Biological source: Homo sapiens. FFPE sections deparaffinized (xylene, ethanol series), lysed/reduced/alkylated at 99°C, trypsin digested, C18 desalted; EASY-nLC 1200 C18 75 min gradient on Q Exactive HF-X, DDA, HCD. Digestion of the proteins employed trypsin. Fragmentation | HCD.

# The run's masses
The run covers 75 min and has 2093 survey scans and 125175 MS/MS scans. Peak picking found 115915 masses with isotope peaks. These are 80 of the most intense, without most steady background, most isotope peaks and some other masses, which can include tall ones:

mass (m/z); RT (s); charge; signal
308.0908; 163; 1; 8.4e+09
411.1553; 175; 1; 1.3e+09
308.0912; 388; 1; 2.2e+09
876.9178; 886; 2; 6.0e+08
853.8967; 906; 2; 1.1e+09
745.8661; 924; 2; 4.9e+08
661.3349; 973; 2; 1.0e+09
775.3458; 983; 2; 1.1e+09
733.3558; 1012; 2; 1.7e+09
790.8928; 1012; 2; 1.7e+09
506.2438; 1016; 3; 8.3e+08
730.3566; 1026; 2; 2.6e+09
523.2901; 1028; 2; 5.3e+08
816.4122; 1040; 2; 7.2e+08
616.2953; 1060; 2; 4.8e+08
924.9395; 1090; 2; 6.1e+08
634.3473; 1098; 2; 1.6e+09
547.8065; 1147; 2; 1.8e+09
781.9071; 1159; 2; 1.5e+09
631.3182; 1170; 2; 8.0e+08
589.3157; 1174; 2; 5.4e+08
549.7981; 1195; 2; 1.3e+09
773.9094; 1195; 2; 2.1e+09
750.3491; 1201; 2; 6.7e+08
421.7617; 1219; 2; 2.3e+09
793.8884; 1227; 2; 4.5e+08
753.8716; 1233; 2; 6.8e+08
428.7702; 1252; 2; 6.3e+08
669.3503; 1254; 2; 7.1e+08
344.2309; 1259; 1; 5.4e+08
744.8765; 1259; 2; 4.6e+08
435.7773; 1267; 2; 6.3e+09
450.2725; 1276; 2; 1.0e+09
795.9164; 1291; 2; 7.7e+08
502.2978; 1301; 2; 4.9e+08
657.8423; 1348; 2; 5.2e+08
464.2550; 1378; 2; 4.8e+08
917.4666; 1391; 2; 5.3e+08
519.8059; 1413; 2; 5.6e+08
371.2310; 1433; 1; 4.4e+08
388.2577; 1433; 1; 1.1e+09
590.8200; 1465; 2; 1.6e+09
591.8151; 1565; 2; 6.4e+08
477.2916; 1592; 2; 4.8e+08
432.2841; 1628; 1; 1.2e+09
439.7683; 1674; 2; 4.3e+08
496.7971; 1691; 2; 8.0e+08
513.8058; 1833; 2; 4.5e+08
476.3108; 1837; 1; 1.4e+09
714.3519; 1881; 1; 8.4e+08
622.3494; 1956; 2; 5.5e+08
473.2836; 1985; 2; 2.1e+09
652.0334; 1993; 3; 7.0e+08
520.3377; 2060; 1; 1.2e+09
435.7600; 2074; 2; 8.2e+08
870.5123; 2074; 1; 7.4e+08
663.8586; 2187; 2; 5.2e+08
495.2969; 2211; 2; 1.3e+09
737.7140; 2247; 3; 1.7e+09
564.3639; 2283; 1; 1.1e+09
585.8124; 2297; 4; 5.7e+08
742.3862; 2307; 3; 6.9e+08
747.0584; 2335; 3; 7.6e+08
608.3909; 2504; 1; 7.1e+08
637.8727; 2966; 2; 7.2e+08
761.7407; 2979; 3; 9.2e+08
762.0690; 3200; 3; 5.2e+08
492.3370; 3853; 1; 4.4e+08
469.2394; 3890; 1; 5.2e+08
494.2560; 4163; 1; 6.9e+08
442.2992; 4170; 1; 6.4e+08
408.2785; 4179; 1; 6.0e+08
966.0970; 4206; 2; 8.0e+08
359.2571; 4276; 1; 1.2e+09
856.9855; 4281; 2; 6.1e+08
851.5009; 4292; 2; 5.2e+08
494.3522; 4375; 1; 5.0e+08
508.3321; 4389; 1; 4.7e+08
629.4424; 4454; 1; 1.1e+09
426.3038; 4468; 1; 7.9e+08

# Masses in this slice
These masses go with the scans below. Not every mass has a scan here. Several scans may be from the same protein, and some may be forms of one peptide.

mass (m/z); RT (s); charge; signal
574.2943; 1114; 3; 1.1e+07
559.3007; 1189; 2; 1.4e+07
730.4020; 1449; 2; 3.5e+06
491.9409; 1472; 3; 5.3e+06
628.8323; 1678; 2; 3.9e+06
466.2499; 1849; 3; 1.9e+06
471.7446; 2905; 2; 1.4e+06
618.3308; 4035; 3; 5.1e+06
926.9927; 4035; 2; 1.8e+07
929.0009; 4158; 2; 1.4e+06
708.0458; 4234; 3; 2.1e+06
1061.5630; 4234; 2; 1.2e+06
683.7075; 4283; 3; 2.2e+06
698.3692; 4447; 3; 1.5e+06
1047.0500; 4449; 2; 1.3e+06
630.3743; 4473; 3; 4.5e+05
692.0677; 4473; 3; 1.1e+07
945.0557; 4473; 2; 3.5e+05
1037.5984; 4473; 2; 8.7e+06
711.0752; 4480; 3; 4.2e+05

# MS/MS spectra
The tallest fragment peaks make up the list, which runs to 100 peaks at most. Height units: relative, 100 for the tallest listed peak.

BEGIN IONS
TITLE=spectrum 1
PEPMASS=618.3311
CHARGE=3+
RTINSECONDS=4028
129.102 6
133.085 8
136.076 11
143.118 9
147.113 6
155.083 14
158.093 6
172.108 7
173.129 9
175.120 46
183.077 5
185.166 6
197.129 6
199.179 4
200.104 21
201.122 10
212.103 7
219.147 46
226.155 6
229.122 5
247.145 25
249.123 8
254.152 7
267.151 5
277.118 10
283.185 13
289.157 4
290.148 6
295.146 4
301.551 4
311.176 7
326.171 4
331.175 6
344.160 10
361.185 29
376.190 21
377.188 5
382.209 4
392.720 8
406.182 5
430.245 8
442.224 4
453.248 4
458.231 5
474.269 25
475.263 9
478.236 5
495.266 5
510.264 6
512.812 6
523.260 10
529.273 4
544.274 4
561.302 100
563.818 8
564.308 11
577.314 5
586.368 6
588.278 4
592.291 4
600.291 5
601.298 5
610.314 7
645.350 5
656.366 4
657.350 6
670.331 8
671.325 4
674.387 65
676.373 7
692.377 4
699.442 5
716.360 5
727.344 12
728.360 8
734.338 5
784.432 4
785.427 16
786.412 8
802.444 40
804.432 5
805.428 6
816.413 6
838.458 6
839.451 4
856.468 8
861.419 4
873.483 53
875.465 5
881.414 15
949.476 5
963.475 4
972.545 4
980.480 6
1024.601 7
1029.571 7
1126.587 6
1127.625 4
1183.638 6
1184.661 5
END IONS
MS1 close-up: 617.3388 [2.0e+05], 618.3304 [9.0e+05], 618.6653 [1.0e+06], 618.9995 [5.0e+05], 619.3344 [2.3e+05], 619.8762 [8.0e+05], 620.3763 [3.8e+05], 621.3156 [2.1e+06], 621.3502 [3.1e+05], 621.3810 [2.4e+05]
Leading candidate: FVEFFGPGVAQLSIADR
Confidence: near certain, 99%
Matched peaks:
mz,ion
175.12,y1
290.15,y2
361.19,y3
474.27,y4
561.30,y5
674.39,y6
802.44,y7
873.48,y8
972.55,y9
1029.57,y10
563.82,y11^2
1183.64,y12
247.15,b2
376.19,b3
523.26,b4
670.33,b5
727.34,b6
881.41,b8
980.48,b9
158.09,y1-NH3
344.16,y3-NH3
229.12,y4-NH3^2
544.27,y5-NH3
656.37,y6-H2O
657.35,y6-NH3
784.43,y7-H2O
785.43,y7-NH3
392.72,y7-H2O^2
856.47,y8-NH3
219.15,a2
495.27,a4
155.08,internal-GP
172.11,internal-AQ-CO
173.13,internal-LS-CO
200.10,internal-AQ
201.12,internal-LS
212.10,internal-GPG
249.12,internal-EF-CO
254.15,internal-PGV
267.15,internal-FF-CO
277.12,internal-EF
295.15,internal-FF
311.18,internal-GPGV
453.25,internal-PGVAQ

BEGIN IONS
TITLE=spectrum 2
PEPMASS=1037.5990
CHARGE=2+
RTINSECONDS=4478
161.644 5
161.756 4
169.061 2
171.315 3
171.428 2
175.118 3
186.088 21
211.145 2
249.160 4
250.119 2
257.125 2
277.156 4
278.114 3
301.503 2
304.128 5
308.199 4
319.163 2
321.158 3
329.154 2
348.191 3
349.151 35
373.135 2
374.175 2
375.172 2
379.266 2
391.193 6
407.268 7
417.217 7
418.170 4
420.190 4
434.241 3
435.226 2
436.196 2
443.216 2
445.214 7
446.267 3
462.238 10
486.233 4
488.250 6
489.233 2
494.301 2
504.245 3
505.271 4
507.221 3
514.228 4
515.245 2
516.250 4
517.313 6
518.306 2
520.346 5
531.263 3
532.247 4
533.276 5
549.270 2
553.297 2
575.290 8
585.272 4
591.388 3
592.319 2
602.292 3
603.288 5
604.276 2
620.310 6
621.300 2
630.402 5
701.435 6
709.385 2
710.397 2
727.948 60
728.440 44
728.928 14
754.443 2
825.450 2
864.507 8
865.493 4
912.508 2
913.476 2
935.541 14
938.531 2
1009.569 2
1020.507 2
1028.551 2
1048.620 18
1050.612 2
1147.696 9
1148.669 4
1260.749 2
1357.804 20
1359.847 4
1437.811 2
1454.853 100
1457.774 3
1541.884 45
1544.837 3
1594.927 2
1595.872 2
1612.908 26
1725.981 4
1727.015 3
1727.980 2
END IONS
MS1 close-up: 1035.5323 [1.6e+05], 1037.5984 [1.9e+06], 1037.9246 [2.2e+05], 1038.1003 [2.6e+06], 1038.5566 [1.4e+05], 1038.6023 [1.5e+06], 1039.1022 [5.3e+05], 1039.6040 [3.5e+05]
Leading candidate: ANYLASPPLVIAYAIAGTIR
Confidence: near certain, 99%
Matched peaks:
mz,ion
175.12,y1
446.27,y4
517.31,y5
630.40,y6
701.44,y7
864.51,y8
935.54,y9
1048.62,y10
1147.70,y11
1260.75,y12
1357.80,y13
1454.85,y14
727.95,y14^2
1541.88,y15
186.09,b2
349.15,b3
462.24,b4
533.28,b5
620.31,b6
1594.93,y16-H2O
169.06,b2-NH3
445.21,b4-NH3
516.25,b5-NH3
602.29,b6-H2O
603.29,b6-NH3
321.16,a3
434.24,a4
211.15,internal-PL
249.16,internal-YL-CO
250.12,internal-NY-CO
277.16,internal-YL
278.11,internal-NY
308.20,internal-PPL
407.27,internal-PPLV
435.23,internal-YLAS
591.39,internal-PPLVIA

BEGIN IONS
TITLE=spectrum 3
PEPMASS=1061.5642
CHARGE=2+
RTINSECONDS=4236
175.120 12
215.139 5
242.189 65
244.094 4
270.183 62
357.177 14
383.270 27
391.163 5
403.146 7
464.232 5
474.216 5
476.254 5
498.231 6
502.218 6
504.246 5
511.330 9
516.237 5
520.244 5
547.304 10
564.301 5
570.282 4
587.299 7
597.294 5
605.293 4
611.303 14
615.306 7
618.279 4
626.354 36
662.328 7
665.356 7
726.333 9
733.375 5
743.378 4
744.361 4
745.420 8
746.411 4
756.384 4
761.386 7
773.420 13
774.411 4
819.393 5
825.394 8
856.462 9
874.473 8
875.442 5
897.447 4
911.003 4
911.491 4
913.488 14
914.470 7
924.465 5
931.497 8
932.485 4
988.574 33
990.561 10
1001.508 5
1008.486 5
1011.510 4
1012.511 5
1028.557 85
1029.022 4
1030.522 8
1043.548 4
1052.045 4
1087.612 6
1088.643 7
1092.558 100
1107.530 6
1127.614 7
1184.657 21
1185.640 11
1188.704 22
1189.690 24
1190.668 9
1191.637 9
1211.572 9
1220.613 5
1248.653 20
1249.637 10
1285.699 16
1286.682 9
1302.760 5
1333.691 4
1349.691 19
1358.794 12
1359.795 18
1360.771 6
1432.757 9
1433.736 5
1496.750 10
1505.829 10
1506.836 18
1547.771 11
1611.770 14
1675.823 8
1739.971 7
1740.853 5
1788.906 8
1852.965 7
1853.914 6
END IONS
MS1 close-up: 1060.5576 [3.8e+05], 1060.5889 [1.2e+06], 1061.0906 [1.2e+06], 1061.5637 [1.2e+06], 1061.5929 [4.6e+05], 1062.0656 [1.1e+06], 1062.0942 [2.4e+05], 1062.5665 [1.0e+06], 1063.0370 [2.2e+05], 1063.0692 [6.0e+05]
Leading candidate: [Carbamidomethyl]-VILQDFTGVPAVVDFAAM[Oxidation]R
Confidence: likely, 75%
Matched peaks:
mz,ion
175.12,y1
464.23,y4
611.30,y5
726.33,y6
825.39,y7
924.47,y8
1092.56,y10
1191.64,y11
1248.65,y12
1349.69,y13
1496.75,y14
1611.77,y15
1852.97,y17
270.18,b2
383.27,b3
511.33,b4
626.35,b5
773.42,b6
874.47,b7
931.50,b8
1127.61,b10
547.30,y5-CH4SO
662.33,y6-CH4SO
1028.56,y10-CH4SO
587.30,y11-H2O^2
1184.66,y12-CH4SO
1285.70,y13-CH4SO
756.38,b6-NH3
856.46,b7-H2O
913.49,b8-H2O
914.47,b8-NH3
242.19,a2
244.09,internal-QD
357.18,internal-LQD
391.16,internal-QDF
504.25,internal-LQDF

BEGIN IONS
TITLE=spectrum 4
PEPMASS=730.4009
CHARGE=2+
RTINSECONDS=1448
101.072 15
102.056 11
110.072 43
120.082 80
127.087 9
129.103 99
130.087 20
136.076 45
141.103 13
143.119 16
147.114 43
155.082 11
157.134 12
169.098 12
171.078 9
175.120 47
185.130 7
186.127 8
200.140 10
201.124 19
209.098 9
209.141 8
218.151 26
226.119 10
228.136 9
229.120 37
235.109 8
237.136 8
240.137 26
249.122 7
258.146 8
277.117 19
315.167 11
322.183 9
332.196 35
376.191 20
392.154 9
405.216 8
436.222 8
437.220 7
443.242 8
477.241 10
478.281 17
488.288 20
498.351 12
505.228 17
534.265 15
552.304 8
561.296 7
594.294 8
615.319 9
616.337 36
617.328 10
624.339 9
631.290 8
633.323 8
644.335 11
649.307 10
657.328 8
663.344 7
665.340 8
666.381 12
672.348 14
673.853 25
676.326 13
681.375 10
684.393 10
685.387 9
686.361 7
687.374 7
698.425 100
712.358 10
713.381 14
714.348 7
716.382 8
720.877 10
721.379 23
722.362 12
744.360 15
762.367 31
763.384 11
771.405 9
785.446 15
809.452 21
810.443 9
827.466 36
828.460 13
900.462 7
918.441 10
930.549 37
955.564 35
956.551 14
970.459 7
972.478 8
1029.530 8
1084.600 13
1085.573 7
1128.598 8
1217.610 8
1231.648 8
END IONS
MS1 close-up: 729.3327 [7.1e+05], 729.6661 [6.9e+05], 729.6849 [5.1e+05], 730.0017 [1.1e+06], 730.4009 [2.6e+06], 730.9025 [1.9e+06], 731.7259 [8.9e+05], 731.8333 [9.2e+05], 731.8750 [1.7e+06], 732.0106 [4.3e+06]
Leading candidate: IDFEKEPLGVNAK
Confidence: near certain, 99%
Matched peaks:
mz,ion
147.11,y1
218.15,y2
332.20,y3
488.29,y5
698.43,y7
827.47,y8
955.56,y9
478.28,y9^2
1084.60,y10
1231.65,y11
616.34,y11^2
673.85,y12^2
229.12,b2
376.19,b3
505.23,b4
633.32,b5
762.37,b6
1029.53,b9
1128.60,b10
657.33,b12^2
129.10,y1-H2O
130.09,y1-NH3
200.14,y2-H2O
315.17,y3-NH3
809.45,y8-H2O
810.44,y8-NH3
665.34,y12-NH3^2
615.32,b5-H2O
744.36,b6-H2O
201.12,a2
721.38,precursor-H2O^2
240.14,internal-EK-H2O
249.12,internal-FE-CO
258.15,internal-EK
277.12,internal-FE
405.22,internal-FEK
102.06,imm. E
120.08,imm. F

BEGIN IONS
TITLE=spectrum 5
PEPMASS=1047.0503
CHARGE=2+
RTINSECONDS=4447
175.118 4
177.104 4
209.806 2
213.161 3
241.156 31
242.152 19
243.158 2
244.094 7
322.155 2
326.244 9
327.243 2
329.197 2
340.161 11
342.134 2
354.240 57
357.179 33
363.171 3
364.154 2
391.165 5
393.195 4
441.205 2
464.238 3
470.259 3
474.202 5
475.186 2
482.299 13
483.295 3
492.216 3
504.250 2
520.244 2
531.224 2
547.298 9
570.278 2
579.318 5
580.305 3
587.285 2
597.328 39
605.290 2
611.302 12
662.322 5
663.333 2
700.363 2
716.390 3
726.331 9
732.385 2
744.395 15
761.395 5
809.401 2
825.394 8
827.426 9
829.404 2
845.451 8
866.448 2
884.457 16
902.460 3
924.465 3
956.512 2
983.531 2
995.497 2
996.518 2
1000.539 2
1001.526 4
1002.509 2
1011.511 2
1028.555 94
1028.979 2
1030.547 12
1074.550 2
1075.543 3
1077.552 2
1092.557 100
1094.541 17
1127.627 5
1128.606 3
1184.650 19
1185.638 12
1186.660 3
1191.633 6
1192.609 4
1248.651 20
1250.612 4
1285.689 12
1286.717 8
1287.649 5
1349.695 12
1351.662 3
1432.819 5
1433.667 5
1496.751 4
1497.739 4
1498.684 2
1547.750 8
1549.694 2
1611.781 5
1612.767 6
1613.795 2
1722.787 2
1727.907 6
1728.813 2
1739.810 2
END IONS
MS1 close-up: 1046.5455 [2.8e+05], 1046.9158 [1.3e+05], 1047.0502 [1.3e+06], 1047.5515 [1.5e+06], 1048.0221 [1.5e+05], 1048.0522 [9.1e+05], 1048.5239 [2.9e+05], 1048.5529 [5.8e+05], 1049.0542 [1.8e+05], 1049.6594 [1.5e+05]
Leading candidate: [Formyl]-VILQDFTGVPAVVDFAAM[Oxidation]R
Confidence: very likely, 90%
Matched peaks:
mz,ion
175.12,y1
322.16,y2
393.20,y3
611.30,y5
726.33,y6
825.39,y7
924.47,y8
995.50,y9
1092.56,y10
1191.63,y11
1248.65,y12
1349.70,y13
1496.75,y14
1611.78,y15
1739.81,y16
241.16,b2
354.24,b3
482.30,b4
597.33,b5
744.40,b6
845.45,b7
902.46,b8
1001.53,b9
329.20,y3-CH4SO
547.30,y5-CH4SO
761.40,y7-CH4SO
1028.56,y10-CH4SO
1074.55,y10-H2O
1075.54,y10-NH3
1127.63,y11-CH4SO
1184.65,y12-CH4SO
1285.69,y13-CH4SO
1722.79,y16-NH3
579.32,b5-H2O
580.31,b5-NH3
827.43,b7-H2O
884.46,b8-H2O
983.53,b9-H2O
213.16,a2
326.24,a3
242.15,internal-LQ
244.09,internal-QD
357.18,internal-LQD
364.15,internal-DFT
391.17,internal-QDF
470.26,internal-ILQD
504.25,internal-LQDF

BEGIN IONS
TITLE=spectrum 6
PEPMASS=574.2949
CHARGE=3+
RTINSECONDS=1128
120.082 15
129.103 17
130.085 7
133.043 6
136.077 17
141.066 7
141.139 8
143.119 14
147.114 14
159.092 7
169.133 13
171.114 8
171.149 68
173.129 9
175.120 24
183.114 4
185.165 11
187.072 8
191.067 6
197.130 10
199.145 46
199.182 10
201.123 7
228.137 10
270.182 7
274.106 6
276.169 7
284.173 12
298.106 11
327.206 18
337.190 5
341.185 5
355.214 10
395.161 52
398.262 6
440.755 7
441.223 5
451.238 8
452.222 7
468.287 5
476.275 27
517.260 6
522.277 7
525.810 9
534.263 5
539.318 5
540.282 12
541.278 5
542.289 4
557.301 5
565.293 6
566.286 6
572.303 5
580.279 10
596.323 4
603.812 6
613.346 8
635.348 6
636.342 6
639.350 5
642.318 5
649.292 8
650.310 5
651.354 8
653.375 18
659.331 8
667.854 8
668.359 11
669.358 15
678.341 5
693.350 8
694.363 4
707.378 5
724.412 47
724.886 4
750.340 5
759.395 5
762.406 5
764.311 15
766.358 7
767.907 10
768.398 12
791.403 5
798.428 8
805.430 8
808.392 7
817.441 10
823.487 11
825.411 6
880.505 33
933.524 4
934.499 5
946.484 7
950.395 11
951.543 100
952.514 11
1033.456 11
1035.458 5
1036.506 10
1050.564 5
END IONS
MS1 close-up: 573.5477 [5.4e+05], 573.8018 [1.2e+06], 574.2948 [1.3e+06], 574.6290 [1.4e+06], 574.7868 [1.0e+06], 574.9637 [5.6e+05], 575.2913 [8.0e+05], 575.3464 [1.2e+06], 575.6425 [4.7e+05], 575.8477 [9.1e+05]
Leading candidate: ADSLQK[Dimethyl]NQDLEFER
Confidence: toss-up, 40%
Matched peaks:
mz,ion
175.12,y1
451.24,y3
580.28,y4
693.35,y5
808.39,y6
603.81,y9^2
667.85,y10^2
767.91,y12^2
825.41,y13^2
187.07,b2
274.11,b3
1033.46,y8-NH3
659.33,y10-NH3^2
759.40,y12-NH3^2
653.38,b6-H2O
768.40,b7-NH3
120.08,imm. F
668.36,y10^2 isotope

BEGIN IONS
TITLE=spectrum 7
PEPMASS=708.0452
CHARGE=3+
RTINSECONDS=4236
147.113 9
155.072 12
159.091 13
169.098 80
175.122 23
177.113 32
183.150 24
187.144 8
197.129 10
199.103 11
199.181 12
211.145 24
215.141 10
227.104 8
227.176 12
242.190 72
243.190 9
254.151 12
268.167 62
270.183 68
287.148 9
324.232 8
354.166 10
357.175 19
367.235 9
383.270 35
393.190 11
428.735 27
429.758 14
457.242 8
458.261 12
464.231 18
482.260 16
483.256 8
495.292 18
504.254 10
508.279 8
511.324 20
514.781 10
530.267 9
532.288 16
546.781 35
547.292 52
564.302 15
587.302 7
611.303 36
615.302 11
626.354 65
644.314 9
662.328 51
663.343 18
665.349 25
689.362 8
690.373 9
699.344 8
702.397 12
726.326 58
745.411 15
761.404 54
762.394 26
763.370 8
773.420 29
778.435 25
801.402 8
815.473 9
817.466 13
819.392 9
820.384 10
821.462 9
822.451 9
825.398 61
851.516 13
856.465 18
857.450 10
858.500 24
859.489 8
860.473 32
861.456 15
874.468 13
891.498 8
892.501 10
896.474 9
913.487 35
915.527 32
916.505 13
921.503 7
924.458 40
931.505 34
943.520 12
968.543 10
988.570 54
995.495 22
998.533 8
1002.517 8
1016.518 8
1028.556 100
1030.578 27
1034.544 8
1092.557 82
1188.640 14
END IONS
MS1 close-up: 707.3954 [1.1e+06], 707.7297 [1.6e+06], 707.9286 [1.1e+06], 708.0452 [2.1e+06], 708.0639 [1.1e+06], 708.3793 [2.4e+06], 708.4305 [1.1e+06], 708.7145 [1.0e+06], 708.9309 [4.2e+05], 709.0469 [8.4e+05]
Relative to scan 5, the neutral mass is about 29.03 Da heavier. The peaks in common include that scan's y1, y3, y5, y6, y7, y8, y9 and y10. Shifted by that mass: that scan's b2 to 270.18, b3 to 383.27, b4 to 511.32, b5 to 626.35, b6 to 773.42.
Leading candidate: [Carbamidomethyl]-VILQDFTGVPAVVDFAAM[Oxidation]R
Confidence: likely, 70%
Matched peaks:
mz,ion
175.12,y1
393.19,y3
464.23,y4
611.30,y5
726.33,y6
825.40,y7
924.46,y8
995.50,y9
1092.56,y10
546.78,y10^2
270.18,b2
383.27,b3
511.32,b4
626.35,b5
773.42,b6
874.47,b7
931.51,b8
662.33,y6-CH4SO
860.47,y8-CH4SO
1028.56,y10-CH4SO
514.78,y10-CH4SO^2
587.30,y11-H2O^2
856.47,b7-H2O
857.45,b7-NH3
913.49,b8-H2O
242.19,a2
254.15,internal-GVP
268.17,internal-VPA
367.24,internal-VPAV
482.26,internal-PAVVD

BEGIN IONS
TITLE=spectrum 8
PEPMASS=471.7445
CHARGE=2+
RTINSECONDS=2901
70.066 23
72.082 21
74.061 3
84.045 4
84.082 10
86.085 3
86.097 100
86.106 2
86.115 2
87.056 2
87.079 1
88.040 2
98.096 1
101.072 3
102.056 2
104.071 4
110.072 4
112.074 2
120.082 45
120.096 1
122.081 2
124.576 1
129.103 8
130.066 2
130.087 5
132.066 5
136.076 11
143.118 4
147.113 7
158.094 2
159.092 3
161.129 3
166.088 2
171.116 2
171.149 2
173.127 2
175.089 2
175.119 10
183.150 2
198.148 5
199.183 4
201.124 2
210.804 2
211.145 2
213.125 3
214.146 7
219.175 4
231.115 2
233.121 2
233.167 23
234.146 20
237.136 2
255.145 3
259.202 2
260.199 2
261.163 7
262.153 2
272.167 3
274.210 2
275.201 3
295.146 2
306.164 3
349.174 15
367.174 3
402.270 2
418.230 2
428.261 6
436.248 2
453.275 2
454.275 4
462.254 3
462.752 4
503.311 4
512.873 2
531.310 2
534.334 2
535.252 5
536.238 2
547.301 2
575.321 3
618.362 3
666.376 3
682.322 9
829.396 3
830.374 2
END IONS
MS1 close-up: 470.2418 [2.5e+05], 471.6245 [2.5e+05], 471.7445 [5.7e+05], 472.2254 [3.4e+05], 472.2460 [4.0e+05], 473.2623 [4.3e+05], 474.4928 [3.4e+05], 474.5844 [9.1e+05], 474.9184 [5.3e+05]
Leading candidate: LFFWN[Deamidated]SK
Confidence: near certain, 99%
Matched peaks:
mz,ion
147.11,y1
234.15,y2
349.17,y3
535.25,y4
682.32,y5
829.40,y6
261.16,b2
129.10,y1-H2O
130.09,y1-NH3
233.17,a2
295.15,internal-FF
84.08,imm. K-NH3
86.10,imm. L/I
120.08,imm. F
159.09,imm. W

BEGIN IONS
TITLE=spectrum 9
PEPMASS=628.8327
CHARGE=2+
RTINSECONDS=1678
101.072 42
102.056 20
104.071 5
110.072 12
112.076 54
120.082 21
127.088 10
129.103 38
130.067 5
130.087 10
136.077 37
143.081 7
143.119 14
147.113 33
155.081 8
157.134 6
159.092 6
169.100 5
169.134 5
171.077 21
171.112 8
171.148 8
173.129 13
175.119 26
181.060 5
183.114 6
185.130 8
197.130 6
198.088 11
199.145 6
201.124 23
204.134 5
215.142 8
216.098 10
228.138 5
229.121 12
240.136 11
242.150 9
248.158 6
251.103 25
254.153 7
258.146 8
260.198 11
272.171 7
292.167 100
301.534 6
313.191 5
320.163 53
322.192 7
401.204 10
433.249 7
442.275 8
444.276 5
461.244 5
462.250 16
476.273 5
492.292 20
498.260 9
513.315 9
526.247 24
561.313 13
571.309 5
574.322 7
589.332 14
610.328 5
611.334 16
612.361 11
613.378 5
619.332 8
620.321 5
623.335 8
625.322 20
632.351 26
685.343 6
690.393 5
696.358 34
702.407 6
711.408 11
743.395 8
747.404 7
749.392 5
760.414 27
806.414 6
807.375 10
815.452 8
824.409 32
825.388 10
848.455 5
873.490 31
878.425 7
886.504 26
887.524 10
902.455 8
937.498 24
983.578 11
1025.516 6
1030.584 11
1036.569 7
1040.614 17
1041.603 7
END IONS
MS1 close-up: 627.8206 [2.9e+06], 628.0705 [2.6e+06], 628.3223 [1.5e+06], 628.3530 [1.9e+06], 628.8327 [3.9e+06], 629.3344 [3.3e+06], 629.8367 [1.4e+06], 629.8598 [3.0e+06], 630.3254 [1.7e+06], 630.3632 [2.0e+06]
Leading candidate: K[Formyl]YLQAVGM[Oxidation]FR
Confidence: likely, 80%
Matched peaks:
mz,ion
175.12,y1
322.19,y2
526.25,y4
625.32,y5
696.36,y6
824.41,y7
937.50,y8
320.16,b2
433.25,b3
561.31,b4
632.35,b5
462.25,y4-CH4SO
760.41,y7-CH4SO
807.38,y7-NH3
1036.57,y9-CH4SO
129.10,a1
292.17,a2
620.32,precursor-NH3^2
228.14,internal-AVG
313.19,internal-LQA
101.07,imm. Q
120.08,imm. F
136.08,imm. Y

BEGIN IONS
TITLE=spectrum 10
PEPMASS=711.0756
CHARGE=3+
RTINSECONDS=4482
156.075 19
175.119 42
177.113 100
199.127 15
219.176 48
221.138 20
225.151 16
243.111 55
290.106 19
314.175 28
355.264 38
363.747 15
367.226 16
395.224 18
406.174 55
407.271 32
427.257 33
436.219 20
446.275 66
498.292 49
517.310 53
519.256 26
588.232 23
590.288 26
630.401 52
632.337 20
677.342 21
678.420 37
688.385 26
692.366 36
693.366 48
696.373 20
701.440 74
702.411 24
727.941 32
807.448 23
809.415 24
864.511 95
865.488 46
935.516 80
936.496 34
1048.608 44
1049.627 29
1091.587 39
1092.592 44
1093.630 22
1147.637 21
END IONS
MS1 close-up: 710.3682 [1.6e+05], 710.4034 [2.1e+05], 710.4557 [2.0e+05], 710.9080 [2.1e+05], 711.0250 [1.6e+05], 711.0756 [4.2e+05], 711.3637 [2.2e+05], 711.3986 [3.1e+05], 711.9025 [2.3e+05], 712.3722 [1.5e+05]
Compared with scan 2, this peptide measures about 57.02 Da heavier. Recurring here: scan 2's y1, y4, y5, y6, y7, y8, y10 and y14^2. Moved by the same mass: scan 2's b2 to 243.11, b3 to 406.17, b4 to 519.26, b5 to 590.29.
Leading candidate: [Carbamidomethyl]-ANYLASPPLVIAYAIAGTIR
Confidence: likely, 70%
Matched peaks:
mz,ion
175.12,y1
446.28,y4
517.31,y5
630.40,y6
701.44,y7
864.51,y8
935.52,y9
1048.61,y10
727.94,y14^2
243.11,b2
406.17,b3
519.26,b4
590.29,b5

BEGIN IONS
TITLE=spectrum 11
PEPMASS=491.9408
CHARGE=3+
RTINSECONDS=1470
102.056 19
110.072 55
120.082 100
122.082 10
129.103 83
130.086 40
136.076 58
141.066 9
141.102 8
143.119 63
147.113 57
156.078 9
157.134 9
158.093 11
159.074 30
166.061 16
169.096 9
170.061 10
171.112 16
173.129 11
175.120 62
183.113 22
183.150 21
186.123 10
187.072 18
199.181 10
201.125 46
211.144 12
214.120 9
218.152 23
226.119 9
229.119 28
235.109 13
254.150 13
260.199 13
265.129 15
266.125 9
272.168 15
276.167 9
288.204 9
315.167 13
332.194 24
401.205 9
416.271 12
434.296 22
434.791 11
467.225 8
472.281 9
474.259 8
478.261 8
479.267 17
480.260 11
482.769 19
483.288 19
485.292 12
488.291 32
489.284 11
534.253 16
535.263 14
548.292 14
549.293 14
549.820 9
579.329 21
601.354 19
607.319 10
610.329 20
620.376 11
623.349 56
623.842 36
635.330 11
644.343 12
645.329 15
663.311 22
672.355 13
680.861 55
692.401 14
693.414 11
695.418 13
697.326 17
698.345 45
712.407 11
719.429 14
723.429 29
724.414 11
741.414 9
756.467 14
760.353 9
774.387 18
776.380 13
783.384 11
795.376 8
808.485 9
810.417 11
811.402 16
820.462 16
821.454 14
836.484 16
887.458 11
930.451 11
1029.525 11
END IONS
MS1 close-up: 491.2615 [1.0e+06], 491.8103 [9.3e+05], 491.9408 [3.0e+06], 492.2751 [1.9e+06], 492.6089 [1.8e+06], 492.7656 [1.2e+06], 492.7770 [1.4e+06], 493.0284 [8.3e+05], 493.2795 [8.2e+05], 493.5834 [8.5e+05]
Relative to scan 4, the neutral mass is about 14.01 Da heavier. Shared peaks include scan 4's b2, y1, y2 and y3. Moved by the same mass, divided by the ion's charge: scan 4's b6 to 776.38, y9^2 to 485.29, y11^2 to 623.35, y12^2 to 680.86.
Leading candidate: IDFEK[Methyl]EPLGVNAK
Confidence: likely, 65%
Also possible: IDFEKE[Methyl]PLGVNAK - long shot, 20%
The peaks do not settle the modification site.
Matched peaks for the leading candidate:
mz,ion
147.11,y1
218.15,y2
332.19,y3
485.29,y9^2
549.82,y10^2
623.35,y11^2
680.86,y12^2
229.12,b2
776.38,b6
129.10,y1-H2O
130.09,y1-NH3
315.17,y3-NH3
672.36,y12-NH3^2
201.13,a2
401.21,internal-EK[Methyl]E
102.06,imm. E
120.08,imm. F

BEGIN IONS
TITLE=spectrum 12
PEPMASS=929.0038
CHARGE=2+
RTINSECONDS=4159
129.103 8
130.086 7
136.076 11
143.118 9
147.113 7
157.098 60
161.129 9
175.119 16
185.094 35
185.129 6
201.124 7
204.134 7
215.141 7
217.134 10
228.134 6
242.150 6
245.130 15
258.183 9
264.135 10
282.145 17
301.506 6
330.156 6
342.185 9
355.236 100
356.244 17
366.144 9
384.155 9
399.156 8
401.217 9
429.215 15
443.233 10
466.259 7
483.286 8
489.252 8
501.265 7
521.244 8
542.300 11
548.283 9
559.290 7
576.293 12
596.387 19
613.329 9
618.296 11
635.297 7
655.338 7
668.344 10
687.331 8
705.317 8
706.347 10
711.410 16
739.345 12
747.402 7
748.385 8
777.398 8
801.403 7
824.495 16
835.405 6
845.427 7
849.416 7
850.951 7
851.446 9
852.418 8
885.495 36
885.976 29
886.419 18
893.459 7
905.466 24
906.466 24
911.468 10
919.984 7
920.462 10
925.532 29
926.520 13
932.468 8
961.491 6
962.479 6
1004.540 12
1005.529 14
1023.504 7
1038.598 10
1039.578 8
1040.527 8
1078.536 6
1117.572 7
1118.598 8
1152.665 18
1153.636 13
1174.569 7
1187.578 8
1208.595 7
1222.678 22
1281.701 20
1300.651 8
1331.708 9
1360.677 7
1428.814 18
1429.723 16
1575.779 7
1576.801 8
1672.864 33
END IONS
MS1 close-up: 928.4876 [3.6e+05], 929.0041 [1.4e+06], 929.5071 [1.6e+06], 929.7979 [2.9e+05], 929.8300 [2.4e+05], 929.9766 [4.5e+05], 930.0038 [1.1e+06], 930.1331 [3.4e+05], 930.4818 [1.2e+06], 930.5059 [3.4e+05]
Leading candidate: unassigned

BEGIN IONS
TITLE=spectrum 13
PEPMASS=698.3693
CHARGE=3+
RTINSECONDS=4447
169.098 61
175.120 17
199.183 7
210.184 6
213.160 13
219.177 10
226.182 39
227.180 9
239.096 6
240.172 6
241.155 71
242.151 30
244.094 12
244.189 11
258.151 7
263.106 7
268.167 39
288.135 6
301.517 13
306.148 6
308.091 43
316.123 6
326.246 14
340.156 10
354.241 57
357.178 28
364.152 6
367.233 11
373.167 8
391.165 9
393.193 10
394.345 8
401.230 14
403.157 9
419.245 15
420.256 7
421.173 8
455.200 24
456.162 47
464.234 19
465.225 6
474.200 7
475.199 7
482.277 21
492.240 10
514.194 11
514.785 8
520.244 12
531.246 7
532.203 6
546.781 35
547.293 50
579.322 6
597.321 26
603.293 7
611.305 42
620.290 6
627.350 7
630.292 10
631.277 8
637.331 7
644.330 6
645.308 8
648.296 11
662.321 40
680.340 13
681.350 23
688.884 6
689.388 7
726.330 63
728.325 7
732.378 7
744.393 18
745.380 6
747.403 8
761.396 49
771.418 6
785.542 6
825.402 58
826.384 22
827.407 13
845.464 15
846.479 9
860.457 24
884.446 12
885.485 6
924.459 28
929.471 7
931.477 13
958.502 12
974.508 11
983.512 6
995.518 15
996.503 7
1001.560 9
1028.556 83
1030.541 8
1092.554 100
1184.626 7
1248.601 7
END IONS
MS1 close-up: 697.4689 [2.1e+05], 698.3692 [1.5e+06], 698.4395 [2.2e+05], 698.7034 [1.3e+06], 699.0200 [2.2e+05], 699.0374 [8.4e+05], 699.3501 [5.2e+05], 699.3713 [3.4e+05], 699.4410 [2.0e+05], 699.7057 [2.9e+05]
Same neutral mass as scan 5, at another charge and at about the same time. The peaks in common include scan 5's b6, y1, y3, y5, y6, y7, y8 and y10.
Leading candidate: [Formyl]-VILQDFTGVPAVVDFAAM[Oxidation]R
Confidence: very likely, 85%
Matched peaks:
mz,ion
175.12,y1
393.19,y3
464.23,y4
611.31,y5
306.15,y5^2
726.33,y6
825.40,y7
924.46,y8
1092.55,y10
546.78,y10^2
983.51,y18^2
241.16,b2
354.24,b3
597.32,b5
744.39,b6
761.40,y7-CH4SO
1028.56,y10-CH4SO
514.79,y10-CH4SO^2
974.51,y18-H2O^2
579.32,b5-H2O
884.45,b8-H2O
213.16,a2
326.25,a3
268.17,internal-VPA
357.18,internal-LQD
364.15,internal-DFT
367.23,internal-VPAV
391.17,internal-QDF
421.17,internal-DFTG

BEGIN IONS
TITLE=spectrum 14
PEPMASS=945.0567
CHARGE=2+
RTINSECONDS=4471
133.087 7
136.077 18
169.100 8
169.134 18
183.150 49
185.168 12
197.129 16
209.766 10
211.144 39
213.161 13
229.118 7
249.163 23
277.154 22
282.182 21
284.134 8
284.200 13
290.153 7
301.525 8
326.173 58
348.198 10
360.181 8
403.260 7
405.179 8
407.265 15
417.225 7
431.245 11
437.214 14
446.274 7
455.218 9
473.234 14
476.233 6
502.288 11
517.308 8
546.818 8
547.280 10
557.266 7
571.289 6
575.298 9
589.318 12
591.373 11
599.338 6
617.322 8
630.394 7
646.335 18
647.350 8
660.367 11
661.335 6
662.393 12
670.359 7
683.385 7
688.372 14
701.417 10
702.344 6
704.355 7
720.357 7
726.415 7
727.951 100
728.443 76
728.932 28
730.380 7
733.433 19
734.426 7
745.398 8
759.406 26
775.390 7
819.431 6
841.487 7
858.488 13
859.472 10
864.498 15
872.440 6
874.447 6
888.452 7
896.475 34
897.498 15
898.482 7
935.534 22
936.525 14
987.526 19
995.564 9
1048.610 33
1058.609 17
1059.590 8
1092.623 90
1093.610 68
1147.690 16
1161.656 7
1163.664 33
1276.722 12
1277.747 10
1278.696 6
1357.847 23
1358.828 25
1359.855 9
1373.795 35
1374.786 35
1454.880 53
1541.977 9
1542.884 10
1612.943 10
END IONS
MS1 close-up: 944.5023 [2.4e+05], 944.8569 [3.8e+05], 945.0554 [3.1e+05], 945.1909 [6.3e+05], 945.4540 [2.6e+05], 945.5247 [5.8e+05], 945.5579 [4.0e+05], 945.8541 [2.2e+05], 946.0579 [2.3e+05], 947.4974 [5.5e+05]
Relative to scan 2, the neutral mass is about 185.08 Da lighter. The two peak together, so the shorter may have broken off the longer in the ion source. The peaks in common include that scan's y5, y6, y8, y9, y10, y11, y14 and y14^2. Moved by the same mass: that scan's b4 to 277.15 (b2 here), b5 to 348.20 (b3 here).
Leading candidate: YLASPPLVIAYAIAGTIR
Confidence: near certain, 99%
Matched peaks:
mz,ion
446.27,y4
517.31,y5
630.39,y6
864.50,y8
935.53,y9
1048.61,y10
1147.69,y11
1357.85,y13
1454.88,y14
727.95,y14^2
1612.94,y16
277.15,b2
348.20,b3
841.49,b8
249.16,a2
936.53,precursor-NH3^2
284.20,internal-VIA
407.27,internal-PPLV
136.08,imm. Y

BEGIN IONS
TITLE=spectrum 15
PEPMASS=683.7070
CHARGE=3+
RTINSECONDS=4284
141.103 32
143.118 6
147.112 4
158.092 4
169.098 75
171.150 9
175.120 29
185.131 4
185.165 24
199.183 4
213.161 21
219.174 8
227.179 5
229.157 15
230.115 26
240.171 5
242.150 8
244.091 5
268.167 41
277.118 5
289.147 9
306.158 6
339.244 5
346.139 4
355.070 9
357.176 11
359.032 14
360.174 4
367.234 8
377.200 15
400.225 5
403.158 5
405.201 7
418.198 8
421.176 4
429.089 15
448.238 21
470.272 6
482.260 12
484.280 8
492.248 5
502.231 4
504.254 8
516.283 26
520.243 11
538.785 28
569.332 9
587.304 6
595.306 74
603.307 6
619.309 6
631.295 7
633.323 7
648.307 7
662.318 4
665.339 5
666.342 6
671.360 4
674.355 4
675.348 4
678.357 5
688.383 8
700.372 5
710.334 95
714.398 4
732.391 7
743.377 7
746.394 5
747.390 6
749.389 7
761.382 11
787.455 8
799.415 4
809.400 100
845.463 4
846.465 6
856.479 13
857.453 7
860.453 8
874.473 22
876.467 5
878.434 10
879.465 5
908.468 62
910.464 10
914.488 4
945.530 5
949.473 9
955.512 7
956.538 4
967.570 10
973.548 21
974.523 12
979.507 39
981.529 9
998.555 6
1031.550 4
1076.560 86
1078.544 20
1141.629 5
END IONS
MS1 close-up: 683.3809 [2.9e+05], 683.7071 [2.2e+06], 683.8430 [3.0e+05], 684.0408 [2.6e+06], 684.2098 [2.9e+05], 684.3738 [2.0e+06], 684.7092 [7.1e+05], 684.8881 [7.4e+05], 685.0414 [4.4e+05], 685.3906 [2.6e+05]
Leading candidate: VILQDFTGVPAVVDFAAMR
Confidence: near certain, 99%
Matched peaks:
mz,ion
175.12,y1
306.16,y2
377.20,y3
448.24,y4
595.31,y5
710.33,y6
809.40,y7
405.20,y7^2
908.47,y8
979.51,y9
1076.56,y10
538.79,y10^2
213.16,b2
569.33,b5
874.47,b8
973.55,b9
1141.63,b11
158.09,y1-NH3
360.17,y3-NH3
910.46,y17-NH3^2
857.45,b8-NH3
185.17,a2
141.10,internal-PA-CO
169.10,internal-PA
199.18,internal-IL-CO
227.18,internal-IL
242.15,internal-LQ
268.17,internal-VPA
357.18,internal-LQD
367.23,internal-VPAV
421.18,internal-DFTG
482.26,internal-PAVVD

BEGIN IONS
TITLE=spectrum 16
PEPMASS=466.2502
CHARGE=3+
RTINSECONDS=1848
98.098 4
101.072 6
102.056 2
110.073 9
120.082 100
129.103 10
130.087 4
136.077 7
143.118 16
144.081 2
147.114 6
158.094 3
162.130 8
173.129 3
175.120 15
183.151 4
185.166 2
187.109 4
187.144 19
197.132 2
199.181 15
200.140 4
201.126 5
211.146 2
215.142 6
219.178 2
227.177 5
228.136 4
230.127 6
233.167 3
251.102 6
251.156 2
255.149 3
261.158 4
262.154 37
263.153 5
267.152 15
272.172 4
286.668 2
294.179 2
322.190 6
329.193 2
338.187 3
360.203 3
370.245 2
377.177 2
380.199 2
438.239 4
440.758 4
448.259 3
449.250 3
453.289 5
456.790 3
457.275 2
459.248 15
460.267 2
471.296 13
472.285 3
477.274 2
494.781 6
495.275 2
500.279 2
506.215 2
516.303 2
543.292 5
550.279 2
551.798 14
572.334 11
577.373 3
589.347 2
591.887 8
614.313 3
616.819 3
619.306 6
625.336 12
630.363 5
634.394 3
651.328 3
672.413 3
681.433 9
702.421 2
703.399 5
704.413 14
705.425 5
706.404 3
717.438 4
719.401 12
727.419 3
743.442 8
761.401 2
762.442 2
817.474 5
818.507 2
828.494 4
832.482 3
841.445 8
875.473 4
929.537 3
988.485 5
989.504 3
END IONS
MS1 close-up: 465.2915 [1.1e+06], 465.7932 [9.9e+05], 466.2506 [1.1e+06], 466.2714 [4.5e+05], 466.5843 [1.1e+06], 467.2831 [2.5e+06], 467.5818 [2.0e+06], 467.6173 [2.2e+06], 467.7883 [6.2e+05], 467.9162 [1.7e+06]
Leading candidate: FFNLNK[Methyl]LEDSR
Confidence: very likely, 90%
Matched peaks:
mz,ion
175.12,y1
262.15,y2
377.18,y3
506.22,y4
619.31,y5
761.40,y6
875.47,y7
438.24,y7^2
494.78,y8^2
551.80,y9^2
625.34,y10^2
158.09,y1-NH3
543.29,y9-NH3^2
616.82,y10-NH3^2
267.15,a2
370.25,internal-LNK[Methyl]
102.06,imm. E
120.08,imm. F

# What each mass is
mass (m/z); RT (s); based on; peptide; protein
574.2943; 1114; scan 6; ADSLQK[Dimethyl]NQDLEFER (only a guess); ACO1, if the peptide is right
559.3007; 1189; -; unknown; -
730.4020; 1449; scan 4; IDFEKEPLGVNAK; ACO1
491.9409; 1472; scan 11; IDFEK[Methyl]EPLGVNAK (site uncertain); ACO1
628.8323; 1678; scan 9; K[Formyl]YLQAVGM[Oxidation]FR (uncertain); ACO1, if the peptide is right
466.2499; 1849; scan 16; FFNLNK[Methyl]LEDSR; ACO1
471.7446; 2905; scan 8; LFFWN[Deamidated]SK; ACO1
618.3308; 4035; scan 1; FVEFFGPGVAQLSIADR; ACO1
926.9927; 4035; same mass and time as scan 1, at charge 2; FVEFFGPGVAQLSIADR; ACO1
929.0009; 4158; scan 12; unknown; -
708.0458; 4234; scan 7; [Carbamidomethyl]-VILQDFTGVPAVVDFAAM[Oxidation]R (uncertain); ACO1, if the peptide is right
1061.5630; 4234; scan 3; [Carbamidomethyl]-VILQDFTGVPAVVDFAAM[Oxidation]R (uncertain); ACO1, if the peptide is right
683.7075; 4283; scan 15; VILQDFTGVPAVVDFAAMR; ACO1
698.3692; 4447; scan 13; [Formyl]-VILQDFTGVPAVVDFAAM[Oxidation]R; ACO1
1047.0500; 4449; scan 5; [Formyl]-VILQDFTGVPAVVDFAAM[Oxidation]R; ACO1
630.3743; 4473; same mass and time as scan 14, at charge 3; YLASPPLVIAYAIAGTIR; ACO1
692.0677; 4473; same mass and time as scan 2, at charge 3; ANYLASPPLVIAYAIAGTIR; ACO1
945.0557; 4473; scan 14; YLASPPLVIAYAIAGTIR; ACO1
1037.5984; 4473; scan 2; ANYLASPPLVIAYAIAGTIR; ACO1
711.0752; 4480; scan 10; [Carbamidomethyl]-ANYLASPPLVIAYAIAGTIR (uncertain); ACO1, if the peptide is right

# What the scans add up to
- Scans 1, 2, 4, 5, 8, 11, 13, 14, 15 and 16: 7 peptides of Cytoplasmic aconitate hydratase (ACO1, P21399). These scans cover residues 21-31, 83-101, 277-293, 548-580 and 633-639 of its 889 residues. Scans 3, 6, 7, 9 and 10 may belong here too.